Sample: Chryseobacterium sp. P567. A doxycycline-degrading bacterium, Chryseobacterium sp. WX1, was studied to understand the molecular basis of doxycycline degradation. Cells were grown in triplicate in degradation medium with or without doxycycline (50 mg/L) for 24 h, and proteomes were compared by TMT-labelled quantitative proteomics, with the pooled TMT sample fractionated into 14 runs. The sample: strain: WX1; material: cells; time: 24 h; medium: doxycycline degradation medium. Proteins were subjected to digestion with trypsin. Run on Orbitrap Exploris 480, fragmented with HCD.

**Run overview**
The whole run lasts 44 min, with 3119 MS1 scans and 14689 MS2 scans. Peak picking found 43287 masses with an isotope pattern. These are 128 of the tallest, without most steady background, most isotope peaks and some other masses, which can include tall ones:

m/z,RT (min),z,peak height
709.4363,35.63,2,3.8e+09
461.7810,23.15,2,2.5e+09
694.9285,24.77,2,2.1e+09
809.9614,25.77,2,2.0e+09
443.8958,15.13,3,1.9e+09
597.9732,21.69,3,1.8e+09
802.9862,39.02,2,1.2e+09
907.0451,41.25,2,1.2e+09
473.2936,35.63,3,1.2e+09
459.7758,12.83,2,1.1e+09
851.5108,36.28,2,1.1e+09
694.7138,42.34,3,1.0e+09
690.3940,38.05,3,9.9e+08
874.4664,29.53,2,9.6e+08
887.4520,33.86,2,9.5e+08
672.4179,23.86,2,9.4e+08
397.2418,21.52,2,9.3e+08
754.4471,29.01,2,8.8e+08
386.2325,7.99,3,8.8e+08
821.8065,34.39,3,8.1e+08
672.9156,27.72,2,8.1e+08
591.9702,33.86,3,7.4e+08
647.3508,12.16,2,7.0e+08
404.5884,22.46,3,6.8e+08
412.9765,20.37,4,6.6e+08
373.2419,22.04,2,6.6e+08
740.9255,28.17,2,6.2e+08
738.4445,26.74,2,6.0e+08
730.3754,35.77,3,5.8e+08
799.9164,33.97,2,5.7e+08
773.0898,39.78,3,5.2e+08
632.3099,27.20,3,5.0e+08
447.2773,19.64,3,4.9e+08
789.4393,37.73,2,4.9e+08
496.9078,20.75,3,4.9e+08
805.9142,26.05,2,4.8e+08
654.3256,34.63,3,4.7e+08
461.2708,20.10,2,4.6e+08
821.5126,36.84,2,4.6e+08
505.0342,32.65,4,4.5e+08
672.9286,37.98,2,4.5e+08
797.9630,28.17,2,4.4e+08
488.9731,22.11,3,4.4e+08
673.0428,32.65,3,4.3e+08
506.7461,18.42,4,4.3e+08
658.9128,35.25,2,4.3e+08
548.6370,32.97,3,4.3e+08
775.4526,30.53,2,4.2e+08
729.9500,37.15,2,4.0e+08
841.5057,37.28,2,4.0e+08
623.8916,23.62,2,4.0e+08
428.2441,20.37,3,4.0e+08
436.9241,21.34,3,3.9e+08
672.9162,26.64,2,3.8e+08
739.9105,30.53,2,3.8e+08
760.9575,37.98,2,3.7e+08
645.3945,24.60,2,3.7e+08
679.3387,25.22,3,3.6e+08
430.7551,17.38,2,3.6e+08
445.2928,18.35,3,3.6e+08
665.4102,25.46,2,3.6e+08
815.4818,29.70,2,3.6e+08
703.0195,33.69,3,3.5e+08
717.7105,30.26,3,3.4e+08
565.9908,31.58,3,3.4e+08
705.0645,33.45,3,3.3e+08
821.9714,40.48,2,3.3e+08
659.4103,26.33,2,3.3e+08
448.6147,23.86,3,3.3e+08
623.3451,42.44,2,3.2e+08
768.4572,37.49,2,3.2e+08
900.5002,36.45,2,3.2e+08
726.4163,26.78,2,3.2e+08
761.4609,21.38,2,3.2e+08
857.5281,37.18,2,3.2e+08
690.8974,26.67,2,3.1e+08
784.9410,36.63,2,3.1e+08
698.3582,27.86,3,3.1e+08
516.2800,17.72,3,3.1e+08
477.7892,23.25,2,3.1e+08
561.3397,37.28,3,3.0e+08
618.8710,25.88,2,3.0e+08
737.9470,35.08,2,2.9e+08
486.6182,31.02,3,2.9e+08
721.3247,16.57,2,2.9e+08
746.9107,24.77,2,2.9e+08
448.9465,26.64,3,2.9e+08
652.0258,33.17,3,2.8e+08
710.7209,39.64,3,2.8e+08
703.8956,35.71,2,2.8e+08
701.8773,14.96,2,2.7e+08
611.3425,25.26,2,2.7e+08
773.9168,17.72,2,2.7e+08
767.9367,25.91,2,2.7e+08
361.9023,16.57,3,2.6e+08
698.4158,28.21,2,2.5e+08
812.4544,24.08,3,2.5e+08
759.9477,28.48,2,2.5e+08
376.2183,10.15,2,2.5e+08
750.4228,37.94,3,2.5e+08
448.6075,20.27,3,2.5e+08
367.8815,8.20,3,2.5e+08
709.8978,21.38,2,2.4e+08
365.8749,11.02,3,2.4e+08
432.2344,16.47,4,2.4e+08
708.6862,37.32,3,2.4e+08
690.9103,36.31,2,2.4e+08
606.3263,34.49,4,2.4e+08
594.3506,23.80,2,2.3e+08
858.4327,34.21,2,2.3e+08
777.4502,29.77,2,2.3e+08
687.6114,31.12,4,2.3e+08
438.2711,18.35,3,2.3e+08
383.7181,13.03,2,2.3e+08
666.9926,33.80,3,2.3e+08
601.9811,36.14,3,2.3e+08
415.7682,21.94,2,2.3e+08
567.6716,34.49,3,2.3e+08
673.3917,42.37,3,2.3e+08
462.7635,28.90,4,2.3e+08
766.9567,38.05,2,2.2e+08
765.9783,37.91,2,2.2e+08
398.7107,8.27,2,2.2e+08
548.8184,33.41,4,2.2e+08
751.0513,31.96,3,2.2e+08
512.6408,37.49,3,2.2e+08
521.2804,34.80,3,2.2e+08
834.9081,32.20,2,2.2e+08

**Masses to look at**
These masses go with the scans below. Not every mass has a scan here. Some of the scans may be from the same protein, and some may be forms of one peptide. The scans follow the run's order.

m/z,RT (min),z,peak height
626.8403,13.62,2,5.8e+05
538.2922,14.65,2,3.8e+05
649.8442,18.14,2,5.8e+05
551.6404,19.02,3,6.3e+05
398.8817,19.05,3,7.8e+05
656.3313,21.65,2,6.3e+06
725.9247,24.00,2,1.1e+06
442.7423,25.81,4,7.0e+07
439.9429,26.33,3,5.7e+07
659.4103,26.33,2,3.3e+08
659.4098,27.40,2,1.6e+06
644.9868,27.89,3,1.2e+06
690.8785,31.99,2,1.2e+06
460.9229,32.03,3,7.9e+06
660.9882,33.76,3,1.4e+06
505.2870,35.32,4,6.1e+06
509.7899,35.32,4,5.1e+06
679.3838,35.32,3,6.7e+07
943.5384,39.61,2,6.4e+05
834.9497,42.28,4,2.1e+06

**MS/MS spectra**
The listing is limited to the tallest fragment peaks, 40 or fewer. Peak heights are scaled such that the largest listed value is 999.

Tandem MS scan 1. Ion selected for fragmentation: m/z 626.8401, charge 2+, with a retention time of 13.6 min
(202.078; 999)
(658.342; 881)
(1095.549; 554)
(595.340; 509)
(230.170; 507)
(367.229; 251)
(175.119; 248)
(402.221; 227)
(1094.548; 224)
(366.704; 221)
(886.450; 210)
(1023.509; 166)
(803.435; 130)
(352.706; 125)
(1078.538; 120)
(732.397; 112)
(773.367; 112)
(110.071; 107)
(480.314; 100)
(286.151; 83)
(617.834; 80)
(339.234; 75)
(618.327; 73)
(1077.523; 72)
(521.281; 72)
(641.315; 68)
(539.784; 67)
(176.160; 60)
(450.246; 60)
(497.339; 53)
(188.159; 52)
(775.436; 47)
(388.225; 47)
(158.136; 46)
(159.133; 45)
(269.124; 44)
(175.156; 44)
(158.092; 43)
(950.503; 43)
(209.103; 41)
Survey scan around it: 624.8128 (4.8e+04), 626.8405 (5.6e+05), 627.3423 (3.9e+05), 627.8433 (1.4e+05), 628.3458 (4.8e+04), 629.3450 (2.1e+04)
Candidate peptides:
1. [TMT6plex]-HLDHAFQR, firm
Protein: Ribosome-recycling factor (frr, A0A411DTN5, Chryseobacterium indologenes)
Assigned peaks: immonium H = 110.071, y1-NH3 = 158.092, y1 = 175.119, int(HA) = 209.103, intact tag = 230.170, y2-NH3 = 286.151, a1 = 339.234, b4²⁺ = 366.704, b1 = 367.229, b5²⁺ = 402.221, y3 = 450.246, b2 = 480.314, y4 = 521.281, b7²⁺ = 539.784, b3 = 595.340, parent-H2O²⁺ = 617.834, parent-NH3²⁺ = 618.327, y5-NH3 = 641.315, y5 = 658.342, b4 = 732.397, y6 = 773.367, a5 = 775.436, b5 = 803.435, y7 = 886.450, b6 = 950.503

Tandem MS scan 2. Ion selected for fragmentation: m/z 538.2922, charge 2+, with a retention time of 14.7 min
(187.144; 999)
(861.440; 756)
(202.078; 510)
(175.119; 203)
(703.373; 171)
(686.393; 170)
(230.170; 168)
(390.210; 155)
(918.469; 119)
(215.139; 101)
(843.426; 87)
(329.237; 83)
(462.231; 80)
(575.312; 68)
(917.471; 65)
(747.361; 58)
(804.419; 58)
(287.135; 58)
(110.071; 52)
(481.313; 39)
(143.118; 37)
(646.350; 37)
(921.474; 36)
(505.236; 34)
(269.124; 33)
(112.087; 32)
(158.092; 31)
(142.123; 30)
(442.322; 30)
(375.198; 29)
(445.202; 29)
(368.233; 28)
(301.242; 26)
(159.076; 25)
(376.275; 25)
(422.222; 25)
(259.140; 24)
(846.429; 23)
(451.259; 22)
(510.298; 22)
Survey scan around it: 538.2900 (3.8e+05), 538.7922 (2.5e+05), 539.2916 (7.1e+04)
Candidate peptides:
1. TIGTGAISAER, firm
Protein: NADH-quinone oxidoreductase subunit D (nuoD, A0A1Z3W852, Chryseobacterium indologenes)
Assigned peaks: immonium R-NH3 = 112.087, y1-NH3 = 158.092, int(GT) = 159.076, y1 = 175.119, a2 = 187.144, b2 = 215.139, y2-NH3 = 287.135, y3 = 375.198, y9-H2O²⁺ = 422.222, y4-NH3 = 445.202, y4 = 462.231, y5 = 575.312, y6 = 646.350, y7 = 703.373, y8 = 804.419, y9-H2O = 843.426, y9 = 861.440

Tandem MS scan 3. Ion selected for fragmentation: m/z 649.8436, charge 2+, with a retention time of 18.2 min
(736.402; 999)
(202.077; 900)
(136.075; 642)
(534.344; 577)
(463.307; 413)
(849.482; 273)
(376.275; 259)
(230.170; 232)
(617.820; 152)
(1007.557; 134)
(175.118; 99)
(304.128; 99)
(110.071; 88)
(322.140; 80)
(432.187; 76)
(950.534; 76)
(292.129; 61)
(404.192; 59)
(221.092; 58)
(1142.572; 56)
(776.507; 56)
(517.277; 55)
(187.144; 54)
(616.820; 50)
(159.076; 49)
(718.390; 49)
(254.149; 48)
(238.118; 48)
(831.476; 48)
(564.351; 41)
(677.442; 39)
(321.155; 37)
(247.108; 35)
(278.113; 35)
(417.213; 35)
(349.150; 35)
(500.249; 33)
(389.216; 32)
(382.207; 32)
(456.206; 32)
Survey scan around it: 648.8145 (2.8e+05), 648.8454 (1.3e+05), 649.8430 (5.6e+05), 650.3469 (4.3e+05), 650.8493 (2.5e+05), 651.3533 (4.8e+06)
Candidate peptides:
1. GAYGTLSDASK[TMT6plex], firm
Protein: Carboxypeptidase-like regulatory domain-containing protein (EU348_13725, A0A411DP94, Chryseobacterium indologenes)
Assigned peaks: immonium Y = 136.075, int(GT) = 159.076, int(YG) = 221.092, intact tag = 230.170, b3 = 292.129, int(YGT-H2O) = 304.128, a4 = 321.155, int(YGT) = 322.140, b4 = 349.150, y1 = 376.275, b5-H2O = 432.187, y2 = 463.307, y3 = 534.344, y5-H2O = 718.390, y5 = 736.402, y6-H2O = 831.476, y6 = 849.482, y7 = 950.534, y8 = 1007.557

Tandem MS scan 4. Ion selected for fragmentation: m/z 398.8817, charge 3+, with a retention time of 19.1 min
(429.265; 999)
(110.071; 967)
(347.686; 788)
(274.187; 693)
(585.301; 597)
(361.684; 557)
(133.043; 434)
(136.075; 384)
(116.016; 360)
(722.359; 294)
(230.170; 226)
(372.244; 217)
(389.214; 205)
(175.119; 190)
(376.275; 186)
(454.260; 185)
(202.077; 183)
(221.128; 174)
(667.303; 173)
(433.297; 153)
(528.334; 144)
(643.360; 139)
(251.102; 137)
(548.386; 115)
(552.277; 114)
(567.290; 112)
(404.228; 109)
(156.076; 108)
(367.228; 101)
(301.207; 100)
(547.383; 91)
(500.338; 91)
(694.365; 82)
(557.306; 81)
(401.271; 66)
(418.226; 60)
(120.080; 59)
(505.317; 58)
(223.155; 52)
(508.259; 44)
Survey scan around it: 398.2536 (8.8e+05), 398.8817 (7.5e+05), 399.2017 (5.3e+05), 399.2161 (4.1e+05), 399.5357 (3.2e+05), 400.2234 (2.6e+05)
Candidate peptides:
1. [TMT6plex]-AAGVDYDVR, firm
Protein: NADH-quinone oxidoreductase subunit D (nuoD, A0A1Z3W852, Chryseobacterium indologenes)
Assigned peaks: immonium Y = 136.075, y1 = 175.119, intact tag = 230.170, y2 = 274.187, b1 = 301.207, b2 = 372.244, y3 = 389.214, a3 = 401.271, b3 = 429.265, a4 = 500.338, b4 = 528.334, y4 = 552.277, b5 = 643.360, y5 = 667.303

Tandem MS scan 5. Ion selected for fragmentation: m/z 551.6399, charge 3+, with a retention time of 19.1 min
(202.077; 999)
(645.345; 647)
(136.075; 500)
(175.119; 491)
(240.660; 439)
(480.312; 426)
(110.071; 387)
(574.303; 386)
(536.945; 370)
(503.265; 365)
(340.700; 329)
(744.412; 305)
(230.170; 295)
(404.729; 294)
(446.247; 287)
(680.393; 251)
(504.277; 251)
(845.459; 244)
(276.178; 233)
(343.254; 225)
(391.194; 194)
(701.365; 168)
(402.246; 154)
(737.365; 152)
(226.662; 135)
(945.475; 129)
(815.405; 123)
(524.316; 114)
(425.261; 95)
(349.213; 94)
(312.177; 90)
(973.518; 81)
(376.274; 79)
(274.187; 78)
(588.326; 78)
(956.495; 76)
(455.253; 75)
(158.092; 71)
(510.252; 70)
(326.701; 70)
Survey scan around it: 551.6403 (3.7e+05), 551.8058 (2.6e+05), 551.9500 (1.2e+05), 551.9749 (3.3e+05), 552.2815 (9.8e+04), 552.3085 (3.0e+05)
Candidate peptides:
1. [TMT6plex]-LHAEQTVGYIHR, firm
Protein: NADH-quinone oxidoreductase subunit D (nuoD, A0A1Z3W852, Chryseobacterium indologenes)
Assigned peaks: immonium H = 110.071, immonium Y = 136.075, y1-NH3 = 158.092, y1 = 175.119, intact tag = 230.170, b2²⁺ = 240.660, b3²⁺ = 276.178, y2 = 312.177, b4²⁺ = 340.700, b1 = 343.254, b5²⁺ = 404.729, y3 = 425.261, b6-H2O²⁺ = 446.247, b6²⁺ = 455.253, b2 = 480.312, y4 = 588.326, y5 = 645.345, b4 = 680.393, y6 = 744.412, y7 = 845.459, y8-NH3 = 956.495, y8 = 973.518

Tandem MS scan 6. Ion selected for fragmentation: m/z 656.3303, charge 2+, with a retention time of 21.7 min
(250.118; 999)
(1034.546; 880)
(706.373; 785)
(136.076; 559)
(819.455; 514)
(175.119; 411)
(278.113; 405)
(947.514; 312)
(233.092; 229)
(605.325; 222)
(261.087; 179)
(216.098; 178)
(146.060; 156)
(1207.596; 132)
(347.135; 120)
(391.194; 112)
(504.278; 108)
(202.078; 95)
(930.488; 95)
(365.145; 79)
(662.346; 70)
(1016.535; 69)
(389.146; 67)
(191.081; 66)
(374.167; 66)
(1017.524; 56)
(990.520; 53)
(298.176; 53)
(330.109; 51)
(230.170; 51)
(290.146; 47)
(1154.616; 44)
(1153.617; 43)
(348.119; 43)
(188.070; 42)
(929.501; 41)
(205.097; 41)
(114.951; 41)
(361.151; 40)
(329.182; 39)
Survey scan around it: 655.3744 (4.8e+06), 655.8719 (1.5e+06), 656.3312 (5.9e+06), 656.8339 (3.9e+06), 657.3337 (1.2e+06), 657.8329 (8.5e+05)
Candidate peptides:
1. NYSQITTLTDR, firm
Protein: NADH-quinone oxidoreductase subunit D (nuoD, A0A1Z3W852, Chryseobacterium indologenes)
Assigned peaks: immonium Y = 136.076, y1 = 175.119, int(SQ) = 216.098, a2 = 250.118, b2-NH3 = 261.087, b2 = 278.113, y2 = 290.146, int(SQI) = 329.182, b3-H2O = 347.135, b3-NH3 = 348.119, b3 = 365.145, y3-NH3 = 374.167, y3 = 391.194, y4 = 504.278, y5 = 605.325, y6 = 706.373, y7 = 819.455, y8-H2O = 929.501, y8-NH3 = 930.488, y8 = 947.514, y9-H2O = 1016.535, y9-NH3 = 1017.524, y9 = 1034.546

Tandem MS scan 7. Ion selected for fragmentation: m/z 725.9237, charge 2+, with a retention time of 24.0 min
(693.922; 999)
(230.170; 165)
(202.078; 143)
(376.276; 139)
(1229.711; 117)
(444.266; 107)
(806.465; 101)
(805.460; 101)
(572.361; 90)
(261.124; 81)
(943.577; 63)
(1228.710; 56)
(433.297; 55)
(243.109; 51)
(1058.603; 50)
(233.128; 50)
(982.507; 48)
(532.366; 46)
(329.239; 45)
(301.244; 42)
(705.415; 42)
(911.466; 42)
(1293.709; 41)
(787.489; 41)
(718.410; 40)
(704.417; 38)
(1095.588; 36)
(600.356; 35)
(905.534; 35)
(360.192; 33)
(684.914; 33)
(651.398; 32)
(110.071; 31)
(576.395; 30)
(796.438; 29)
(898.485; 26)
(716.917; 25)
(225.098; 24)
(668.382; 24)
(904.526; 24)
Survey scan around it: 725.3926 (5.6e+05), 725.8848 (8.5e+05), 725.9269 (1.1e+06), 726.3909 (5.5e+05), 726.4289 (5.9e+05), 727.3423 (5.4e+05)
Candidate peptides:
1. [TMT6plex]-VDGVM[Oxidation]QSIK[TMT6plex], good
Protein: a variant or close relative of Carboxypeptidase-like regulatory domain-containing protein (EU348_13725, A0A411DP94, Chryseobacterium indologenes)
Assigned peaks: intact tag = 230.170, a1 = 301.244, b1 = 329.239, y1 = 376.276, b2 = 444.266, a4 = 572.361, y3 = 576.395, b4 = 600.356, parent-CH4SO²⁺ = 693.922, parent-H2O²⁺ = 716.917, y5-CH4SO = 787.489, b7-CH4SO = 898.485, y7-CH4SO = 943.577, y8-CH4SO = 1058.603

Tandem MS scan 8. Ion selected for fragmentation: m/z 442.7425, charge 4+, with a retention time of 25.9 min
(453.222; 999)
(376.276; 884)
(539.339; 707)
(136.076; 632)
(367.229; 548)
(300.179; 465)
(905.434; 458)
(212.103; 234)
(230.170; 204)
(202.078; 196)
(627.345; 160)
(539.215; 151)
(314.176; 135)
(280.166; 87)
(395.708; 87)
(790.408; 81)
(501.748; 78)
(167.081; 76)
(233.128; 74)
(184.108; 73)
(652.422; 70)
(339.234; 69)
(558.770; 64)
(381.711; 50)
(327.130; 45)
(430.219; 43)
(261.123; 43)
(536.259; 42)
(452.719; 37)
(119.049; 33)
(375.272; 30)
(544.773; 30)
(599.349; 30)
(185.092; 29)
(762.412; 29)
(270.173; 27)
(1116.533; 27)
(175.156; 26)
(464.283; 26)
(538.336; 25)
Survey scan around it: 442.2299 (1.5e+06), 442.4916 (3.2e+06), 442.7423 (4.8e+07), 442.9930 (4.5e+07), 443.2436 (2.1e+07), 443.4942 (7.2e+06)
Candidate peptides:
1. [TMT6plex]-HPYYDPNIYK[TMT6plex], firm
Protein: Polysaccharide deacetylase (EG352_10845, A0A1Z3W453, Chryseobacterium indologenes)
Assigned peaks: immonium Y = 136.076, int(PN-CO) = 184.108, int(PN) = 212.103, intact tag = 230.170, int(PY-CO) = 233.128, int(PY) = 261.123, y2²⁺ = 270.173, b3²⁺ = 314.176, int(DPN) = 327.130, a1 = 339.234, b1 = 367.229, y1 = 376.276, b4²⁺ = 395.708, b5²⁺ = 453.222, b2 = 464.283, b6²⁺ = 501.748, int(PYYD) = 539.215, y2 = 539.339, b7²⁺ = 558.770, a3 = 599.349, b3 = 627.345, y3 = 652.422, a4 = 762.412, b4 = 790.408, b5 = 905.434, b7 = 1116.533

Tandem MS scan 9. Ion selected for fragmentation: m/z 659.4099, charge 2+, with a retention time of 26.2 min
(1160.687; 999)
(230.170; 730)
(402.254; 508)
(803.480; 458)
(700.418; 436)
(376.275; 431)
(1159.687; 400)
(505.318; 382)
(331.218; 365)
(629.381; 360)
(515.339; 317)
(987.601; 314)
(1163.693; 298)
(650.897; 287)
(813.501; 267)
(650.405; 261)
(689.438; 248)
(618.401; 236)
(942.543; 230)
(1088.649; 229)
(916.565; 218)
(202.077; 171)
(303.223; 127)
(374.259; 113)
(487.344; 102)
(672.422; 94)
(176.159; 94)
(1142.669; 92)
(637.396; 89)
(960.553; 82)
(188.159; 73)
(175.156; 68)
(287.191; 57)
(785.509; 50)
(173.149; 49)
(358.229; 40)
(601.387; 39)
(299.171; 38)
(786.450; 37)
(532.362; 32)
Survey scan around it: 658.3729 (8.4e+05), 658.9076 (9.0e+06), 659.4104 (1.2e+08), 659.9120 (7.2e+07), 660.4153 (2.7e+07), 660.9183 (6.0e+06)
Candidate peptides:
1. [TMT6plex]-TAINAIEK[TMT6plex], firm
Protein: Ribosome-recycling factor (frr, A0A411DTN5, Chryseobacterium indologenes)
Assigned peaks: intact tag = 230.170, int(AIN) = 299.171, a1 = 303.223, b1 = 331.218, a2 = 374.259, y1 = 376.275, b2 = 402.254, a3 = 487.344, y2 = 505.318, b3 = 515.339, a4 = 601.387, y3 = 618.401, b4 = 629.381, parent-H2O²⁺ = 650.405, parent-NH3²⁺ = 650.897, a5 = 672.422, y4 = 689.438, b5 = 700.418, a6 = 785.509, y5-NH3 = 786.450, y5 = 803.480, b6 = 813.501, y6 = 916.565, b7 = 942.543, y7 = 987.601

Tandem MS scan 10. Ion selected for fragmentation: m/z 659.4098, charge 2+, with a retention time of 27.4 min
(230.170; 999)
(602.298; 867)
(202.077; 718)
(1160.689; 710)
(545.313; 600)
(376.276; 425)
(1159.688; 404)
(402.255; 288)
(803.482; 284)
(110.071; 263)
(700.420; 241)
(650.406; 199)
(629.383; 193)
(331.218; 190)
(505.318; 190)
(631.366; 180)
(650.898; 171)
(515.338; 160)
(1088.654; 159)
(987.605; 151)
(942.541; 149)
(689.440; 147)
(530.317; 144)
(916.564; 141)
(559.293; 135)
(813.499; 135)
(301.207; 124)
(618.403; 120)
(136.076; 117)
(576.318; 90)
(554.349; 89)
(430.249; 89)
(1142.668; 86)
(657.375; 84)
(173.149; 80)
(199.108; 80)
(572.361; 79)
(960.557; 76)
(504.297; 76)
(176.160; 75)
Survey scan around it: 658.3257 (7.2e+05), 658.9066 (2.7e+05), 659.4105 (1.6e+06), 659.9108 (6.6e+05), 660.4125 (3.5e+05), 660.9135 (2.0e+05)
Same precursor as scan 9. Recurring here: scan 9's b7, y1, y2, y3, y4, y5, y6 and y7.
Candidate peptides:
1. [TMT6plex]-TAINAIEK[TMT6plex], firm
Protein: Ribosome-recycling factor (frr, A0A411DTN5, Chryseobacterium indologenes)
Assigned peaks: intact tag = 230.170, b1 = 331.218, y1 = 376.276, b2 = 402.255, y2 = 505.318, b3 = 515.338, y3 = 618.403, b4 = 629.383, parent-H2O²⁺ = 650.406, parent-NH3²⁺ = 650.898, y4 = 689.440, b5 = 700.420, y5 = 803.482, b6 = 813.499, y6 = 916.564, b7 = 942.541, y7 = 987.605

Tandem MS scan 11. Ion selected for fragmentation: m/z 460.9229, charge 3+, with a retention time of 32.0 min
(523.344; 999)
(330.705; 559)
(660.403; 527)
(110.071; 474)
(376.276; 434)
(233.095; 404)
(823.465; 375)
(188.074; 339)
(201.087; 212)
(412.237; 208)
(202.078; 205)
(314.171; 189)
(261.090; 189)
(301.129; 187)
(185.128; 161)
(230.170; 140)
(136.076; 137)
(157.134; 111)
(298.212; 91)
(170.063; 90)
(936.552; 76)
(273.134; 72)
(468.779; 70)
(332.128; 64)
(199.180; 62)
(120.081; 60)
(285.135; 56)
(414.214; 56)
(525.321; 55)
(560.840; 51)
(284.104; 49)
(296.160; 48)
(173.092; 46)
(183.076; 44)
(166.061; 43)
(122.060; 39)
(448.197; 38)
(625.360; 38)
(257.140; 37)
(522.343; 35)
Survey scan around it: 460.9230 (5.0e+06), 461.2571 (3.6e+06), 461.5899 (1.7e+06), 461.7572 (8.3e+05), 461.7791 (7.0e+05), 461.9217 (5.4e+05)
Candidate peptides:
1. MEALIYHFK[TMT6plex], firm
Protein: NADH-quinone oxidoreductase subunit D (nuoD, A0A1Z3W852, Chryseobacterium indologenes)
Assigned peaks: immonium H = 110.071, immonium F = 120.081, immonium Y = 136.076, int(AL-CO) = 157.134, int(EA-CO) = 173.092, int(EA-H2O) = 183.076, int(AL) = 185.128, int(EA) = 201.087, intact tag = 230.170, a2 = 233.095, int(HF-CO) = 257.140, b2 = 261.090, int(YH-CO) = 273.134, int(HF) = 285.135, int(EAL-H2O) = 296.160, int(ALI) = 298.212, int(YH) = 301.129, int(EAL) = 314.171, y3²⁺ = 330.705, b3 = 332.128, y1 = 376.276, y4²⁺ = 412.237, int(IYH) = 414.214, int(YHF) = 448.197, y5²⁺ = 468.779, y2 = 523.344, y6²⁺ = 525.321, y7²⁺ = 560.840, y8²⁺ = 625.360, y3 = 660.403, y4 = 823.465, y5 = 936.552

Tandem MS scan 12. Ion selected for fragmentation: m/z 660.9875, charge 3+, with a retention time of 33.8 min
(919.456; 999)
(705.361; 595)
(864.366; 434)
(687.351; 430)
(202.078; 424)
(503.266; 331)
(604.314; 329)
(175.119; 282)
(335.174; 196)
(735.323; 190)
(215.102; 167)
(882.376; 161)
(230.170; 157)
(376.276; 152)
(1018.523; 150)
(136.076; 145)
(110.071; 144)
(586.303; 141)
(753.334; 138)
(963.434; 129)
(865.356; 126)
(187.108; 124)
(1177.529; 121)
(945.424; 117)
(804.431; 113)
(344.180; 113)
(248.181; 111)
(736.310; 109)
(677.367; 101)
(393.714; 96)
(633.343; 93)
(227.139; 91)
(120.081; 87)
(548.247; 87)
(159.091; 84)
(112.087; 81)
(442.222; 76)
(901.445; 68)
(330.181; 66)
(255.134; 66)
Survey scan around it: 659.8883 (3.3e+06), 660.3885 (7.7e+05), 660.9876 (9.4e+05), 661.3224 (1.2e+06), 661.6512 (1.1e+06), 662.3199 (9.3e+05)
Candidate peptides: unassigned

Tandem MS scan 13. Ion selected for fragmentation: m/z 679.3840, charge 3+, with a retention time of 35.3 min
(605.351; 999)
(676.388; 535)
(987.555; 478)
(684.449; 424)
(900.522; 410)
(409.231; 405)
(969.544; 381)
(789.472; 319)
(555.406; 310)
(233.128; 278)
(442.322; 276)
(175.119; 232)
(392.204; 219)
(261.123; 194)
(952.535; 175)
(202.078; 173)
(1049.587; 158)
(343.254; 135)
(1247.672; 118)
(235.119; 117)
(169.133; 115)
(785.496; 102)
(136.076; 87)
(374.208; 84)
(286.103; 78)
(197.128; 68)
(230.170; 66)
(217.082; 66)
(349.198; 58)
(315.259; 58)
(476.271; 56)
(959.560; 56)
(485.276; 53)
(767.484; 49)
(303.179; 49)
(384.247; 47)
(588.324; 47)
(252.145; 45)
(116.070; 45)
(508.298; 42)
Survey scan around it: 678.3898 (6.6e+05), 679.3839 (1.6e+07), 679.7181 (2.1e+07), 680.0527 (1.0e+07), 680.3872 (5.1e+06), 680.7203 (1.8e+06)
Candidate peptides:
1. [TMT6plex]-IVLETDSPYLAPVPHR, firm
Protein: TatD family hydrolase (QX233_21545, A0AAJ1R6K5, Chryseobacterium gambrini)
Assigned peaks: immonium Y = 136.076, int(PV-CO) = 169.133, y1 = 175.119, int(PV) = 197.128, int(TD) = 217.082, intact tag = 230.170, int(PY-CO) = 233.128, int(PH) = 235.119, int(PY) = 261.123, y5²⁺ = 303.179, a1 = 315.259, b1 = 343.254, int(PYL) = 374.208, y3-NH3 = 392.204, y3 = 409.231, b2 = 442.322, y4 = 508.298, b3 = 555.406, y5-NH3 = 588.324, y5 = 605.351, y6 = 676.388, b4 = 684.449, b5-H2O = 767.484, b5 = 785.496, y7 = 789.472, b6 = 900.522, y8 = 952.535, a7 = 959.560, b7-H2O = 969.544, b7 = 987.555, y9 = 1049.587, b9 = 1247.672

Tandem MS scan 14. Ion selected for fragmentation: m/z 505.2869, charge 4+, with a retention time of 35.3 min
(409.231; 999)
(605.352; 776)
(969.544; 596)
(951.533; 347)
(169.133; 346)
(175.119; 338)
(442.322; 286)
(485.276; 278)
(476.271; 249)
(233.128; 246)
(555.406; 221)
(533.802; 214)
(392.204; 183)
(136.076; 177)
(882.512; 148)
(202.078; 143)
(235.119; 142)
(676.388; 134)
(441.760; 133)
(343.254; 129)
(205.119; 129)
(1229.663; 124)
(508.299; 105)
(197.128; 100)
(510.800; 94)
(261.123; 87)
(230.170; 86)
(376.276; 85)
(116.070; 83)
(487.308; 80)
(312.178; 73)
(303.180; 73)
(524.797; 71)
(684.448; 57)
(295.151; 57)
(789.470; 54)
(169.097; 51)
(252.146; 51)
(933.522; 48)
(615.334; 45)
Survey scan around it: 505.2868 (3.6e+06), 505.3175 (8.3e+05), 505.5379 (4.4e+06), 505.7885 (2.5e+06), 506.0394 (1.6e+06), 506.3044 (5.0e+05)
Compared with scan 13, this peptide measures about 18.01 Da lighter. Recurring here: that scan's b4, y1, y3, y4, y5, y5²⁺, y6 and y7. Shifted by that mass: scan 13's b6 to 882.512, b7 to 969.544, b9 to 1229.663.
Candidate peptides:
1. [TMT6plex]-IVLET[Dehydrated]DSPYLAPVPHR, tentative
2. [TMT6plex]-IVLETD[Dehydrated]SPYLAPVPHR, speculative
3. [TMT6plex]-IVLETDS[Dehydrated]PYLAPVPHR, speculative
Protein: TatD family hydrolase (QX233_21545, A0AAJ1R6K5, Chryseobacterium gambrini)
Assigned peaks, taking the likeliest candidate: immonium Y = 136.076, int(AP) = 169.097, int(PV-CO) = 169.133, y1 = 175.119, int(PV) = 197.128, y3²⁺ = 205.119, intact tag = 230.170, int(PY-CO) = 233.128, int(PH) = 235.119, int(PY) = 261.123, y2-NH3 = 295.151, y5²⁺ = 303.180, y2 = 312.178, b1 = 343.254, y3-NH3 = 392.204, y3 = 409.231, b2 = 442.322, y4 = 508.299, b3 = 555.406, y5 = 605.352, y6 = 676.388, b4 = 684.448, y7 = 789.470, b6 = 882.512, b7-H2O = 951.533, b7 = 969.544, b9 = 1229.663

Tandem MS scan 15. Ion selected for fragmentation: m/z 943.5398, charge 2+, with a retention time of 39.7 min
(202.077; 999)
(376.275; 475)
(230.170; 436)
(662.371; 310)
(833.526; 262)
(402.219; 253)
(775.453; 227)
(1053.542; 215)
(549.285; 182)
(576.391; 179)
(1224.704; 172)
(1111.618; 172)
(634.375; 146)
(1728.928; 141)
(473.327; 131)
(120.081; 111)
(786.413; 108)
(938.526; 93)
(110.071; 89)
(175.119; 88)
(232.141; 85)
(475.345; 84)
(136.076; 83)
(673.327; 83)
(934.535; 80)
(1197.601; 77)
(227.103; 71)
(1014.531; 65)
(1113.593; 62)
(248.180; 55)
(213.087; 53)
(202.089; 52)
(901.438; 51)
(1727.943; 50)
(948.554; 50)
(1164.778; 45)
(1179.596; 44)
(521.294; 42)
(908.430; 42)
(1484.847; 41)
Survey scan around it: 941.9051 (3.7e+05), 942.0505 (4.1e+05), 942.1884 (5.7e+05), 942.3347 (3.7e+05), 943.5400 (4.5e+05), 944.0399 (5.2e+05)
Candidate peptides:
1. [TMT6plex]-GDFIIYDGSITVK[TMT6plex], firm
Protein: Glycerol acyltransferase (AOB46_09110, A0A0N0ZUQ9, Chryseobacterium indologenes)
Assigned peaks: immonium F = 120.081, immonium Y = 136.076, intact tag = 230.170, y1 = 376.275, b2 = 402.219, y2 = 475.345, a3 = 521.294, b3 = 549.285, y3 = 576.391, a4 = 634.375, b4 = 662.371, b5 = 775.453, y6 = 833.526, parent-H2O²⁺ = 934.535, b6 = 938.526, y7 = 948.554, b7 = 1053.542, y8 = 1111.618, b9-H2O = 1179.596, b9 = 1197.601, y9 = 1224.704, y11 = 1484.847

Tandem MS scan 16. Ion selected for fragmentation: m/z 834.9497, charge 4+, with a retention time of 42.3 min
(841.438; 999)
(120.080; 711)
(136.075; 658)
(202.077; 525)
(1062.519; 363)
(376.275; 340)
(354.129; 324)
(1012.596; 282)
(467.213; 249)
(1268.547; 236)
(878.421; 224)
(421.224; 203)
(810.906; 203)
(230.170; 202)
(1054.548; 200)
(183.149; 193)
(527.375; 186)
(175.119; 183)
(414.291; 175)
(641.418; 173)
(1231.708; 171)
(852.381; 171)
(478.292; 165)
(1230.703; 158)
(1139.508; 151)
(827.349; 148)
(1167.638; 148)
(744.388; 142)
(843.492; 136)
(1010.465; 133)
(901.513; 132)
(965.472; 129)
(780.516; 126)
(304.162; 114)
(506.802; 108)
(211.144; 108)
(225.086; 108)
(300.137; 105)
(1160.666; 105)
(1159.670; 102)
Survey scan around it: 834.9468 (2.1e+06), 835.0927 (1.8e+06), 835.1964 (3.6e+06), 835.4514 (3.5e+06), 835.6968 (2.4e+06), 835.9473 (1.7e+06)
Candidate peptides:
1. [TMT6plex]-AIINSNLGFAPSNNGENIILNVPPLTEER at M+1, fair
2. [TMT6plex]-AIINSNLGFAPSNN[Deamidated]GENIILNVPPLTEER, speculative
Protein: Ribosome-recycling factor (frr, A0A411DTN5, Chryseobacterium indologenes)
Assigned peaks, taking the likeliest candidate: immonium F = 120.080, y1 = 175.119, int(PL-CO) = 183.149, int(PL) = 211.144, intact tag = 230.170, y2 = 304.162, b2 = 414.291, y7²⁺ = 421.224, b3 = 527.375, b4 = 641.418, y6 = 744.388, y7 = 841.438, b8 = 1012.596, y9 = 1054.548, b9 = 1159.670, b9 M+1 = 1160.666, y10 = 1167.638, b10 = 1230.703, b10 M+1 = 1231.708

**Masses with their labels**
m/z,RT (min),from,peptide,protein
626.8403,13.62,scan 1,[TMT6plex]-HLDHAFQR,frr
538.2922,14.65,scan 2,TIGTGAISAER,nuoD
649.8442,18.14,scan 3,GAYGTLSDASK[TMT6plex],Carboxypeptidase-like regulatory domain-containing protein (A0A411DP94)
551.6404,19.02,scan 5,[TMT6plex]-LHAEQTVGYIHR,nuoD
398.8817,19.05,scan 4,[TMT6plex]-AAGVDYDVR,nuoD
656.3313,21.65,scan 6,NYSQITTLTDR,nuoD
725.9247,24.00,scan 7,[TMT6plex]-VDGVM[Oxidation]QSIK[TMT6plex],a variant or close relative of Carboxypeptidase-like regulatory domain-containing protein (A0A411DP94)
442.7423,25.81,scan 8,[TMT6plex]-HPYYDPNIYK[TMT6plex],Polysaccharide deacetylase (A0A1Z3W453)
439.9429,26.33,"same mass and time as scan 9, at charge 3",[TMT6plex]-TAINAIEK[TMT6plex],frr
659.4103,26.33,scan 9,[TMT6plex]-TAINAIEK[TMT6plex],frr
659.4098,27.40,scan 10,[TMT6plex]-TAINAIEK[TMT6plex],frr
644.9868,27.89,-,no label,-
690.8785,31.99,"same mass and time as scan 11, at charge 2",MEALIYHFK[TMT6plex],nuoD
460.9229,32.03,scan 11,MEALIYHFK[TMT6plex],nuoD
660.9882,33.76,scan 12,no label,-
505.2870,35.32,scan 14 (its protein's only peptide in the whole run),[TMT6plex]-IVLET[Dehydrated]DSPYLAPVPHR (site uncertain),TatD family hydrolase (A0AAJ1R6K5) (rests on one peptide)
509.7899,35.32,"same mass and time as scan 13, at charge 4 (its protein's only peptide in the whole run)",[TMT6plex]-IVLETDSPYLAPVPHR,TatD family hydrolase (A0AAJ1R6K5) (rests on one peptide)
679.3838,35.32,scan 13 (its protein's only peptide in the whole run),[TMT6plex]-IVLETDSPYLAPVPHR,TatD family hydrolase (A0AAJ1R6K5) (rests on one peptide)
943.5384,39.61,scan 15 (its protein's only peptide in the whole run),[TMT6plex]-GDFIIYDGSITVK[TMT6plex],Glycerol acyltransferase (A0A0N0ZUQ9) (rests on one peptide)
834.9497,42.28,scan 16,[TMT6plex]-AIINSNLGFAPSNNGENIILNVPPLTEER at M+1 (uncertain),frr

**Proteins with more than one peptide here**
- Scans 1, 9, 10 and 16: 3 peptides of Ribosome-recycling factor (frr, A0A411DTN5, Chryseobacterium indologenes). These scans cover residues 21-28 and 75-111 of its 184 residues.
- Scans 2, 4, 5, 6 and 11: 5 peptides of NADH-quinone oxidoreductase subunit D (nuoD, A0A1Z3W852, Chryseobacterium indologenes). These scans cover residues 51-62, 72-82, 216-226, 239-247 and 319-327 of its 407 residues.
- Scans 3 and 7: 2 peptides of Carboxypeptidase-like regulatory domain-containing protein (EU348_13725, A0A411DP94, Chryseobacterium indologenes) or of its close relatives.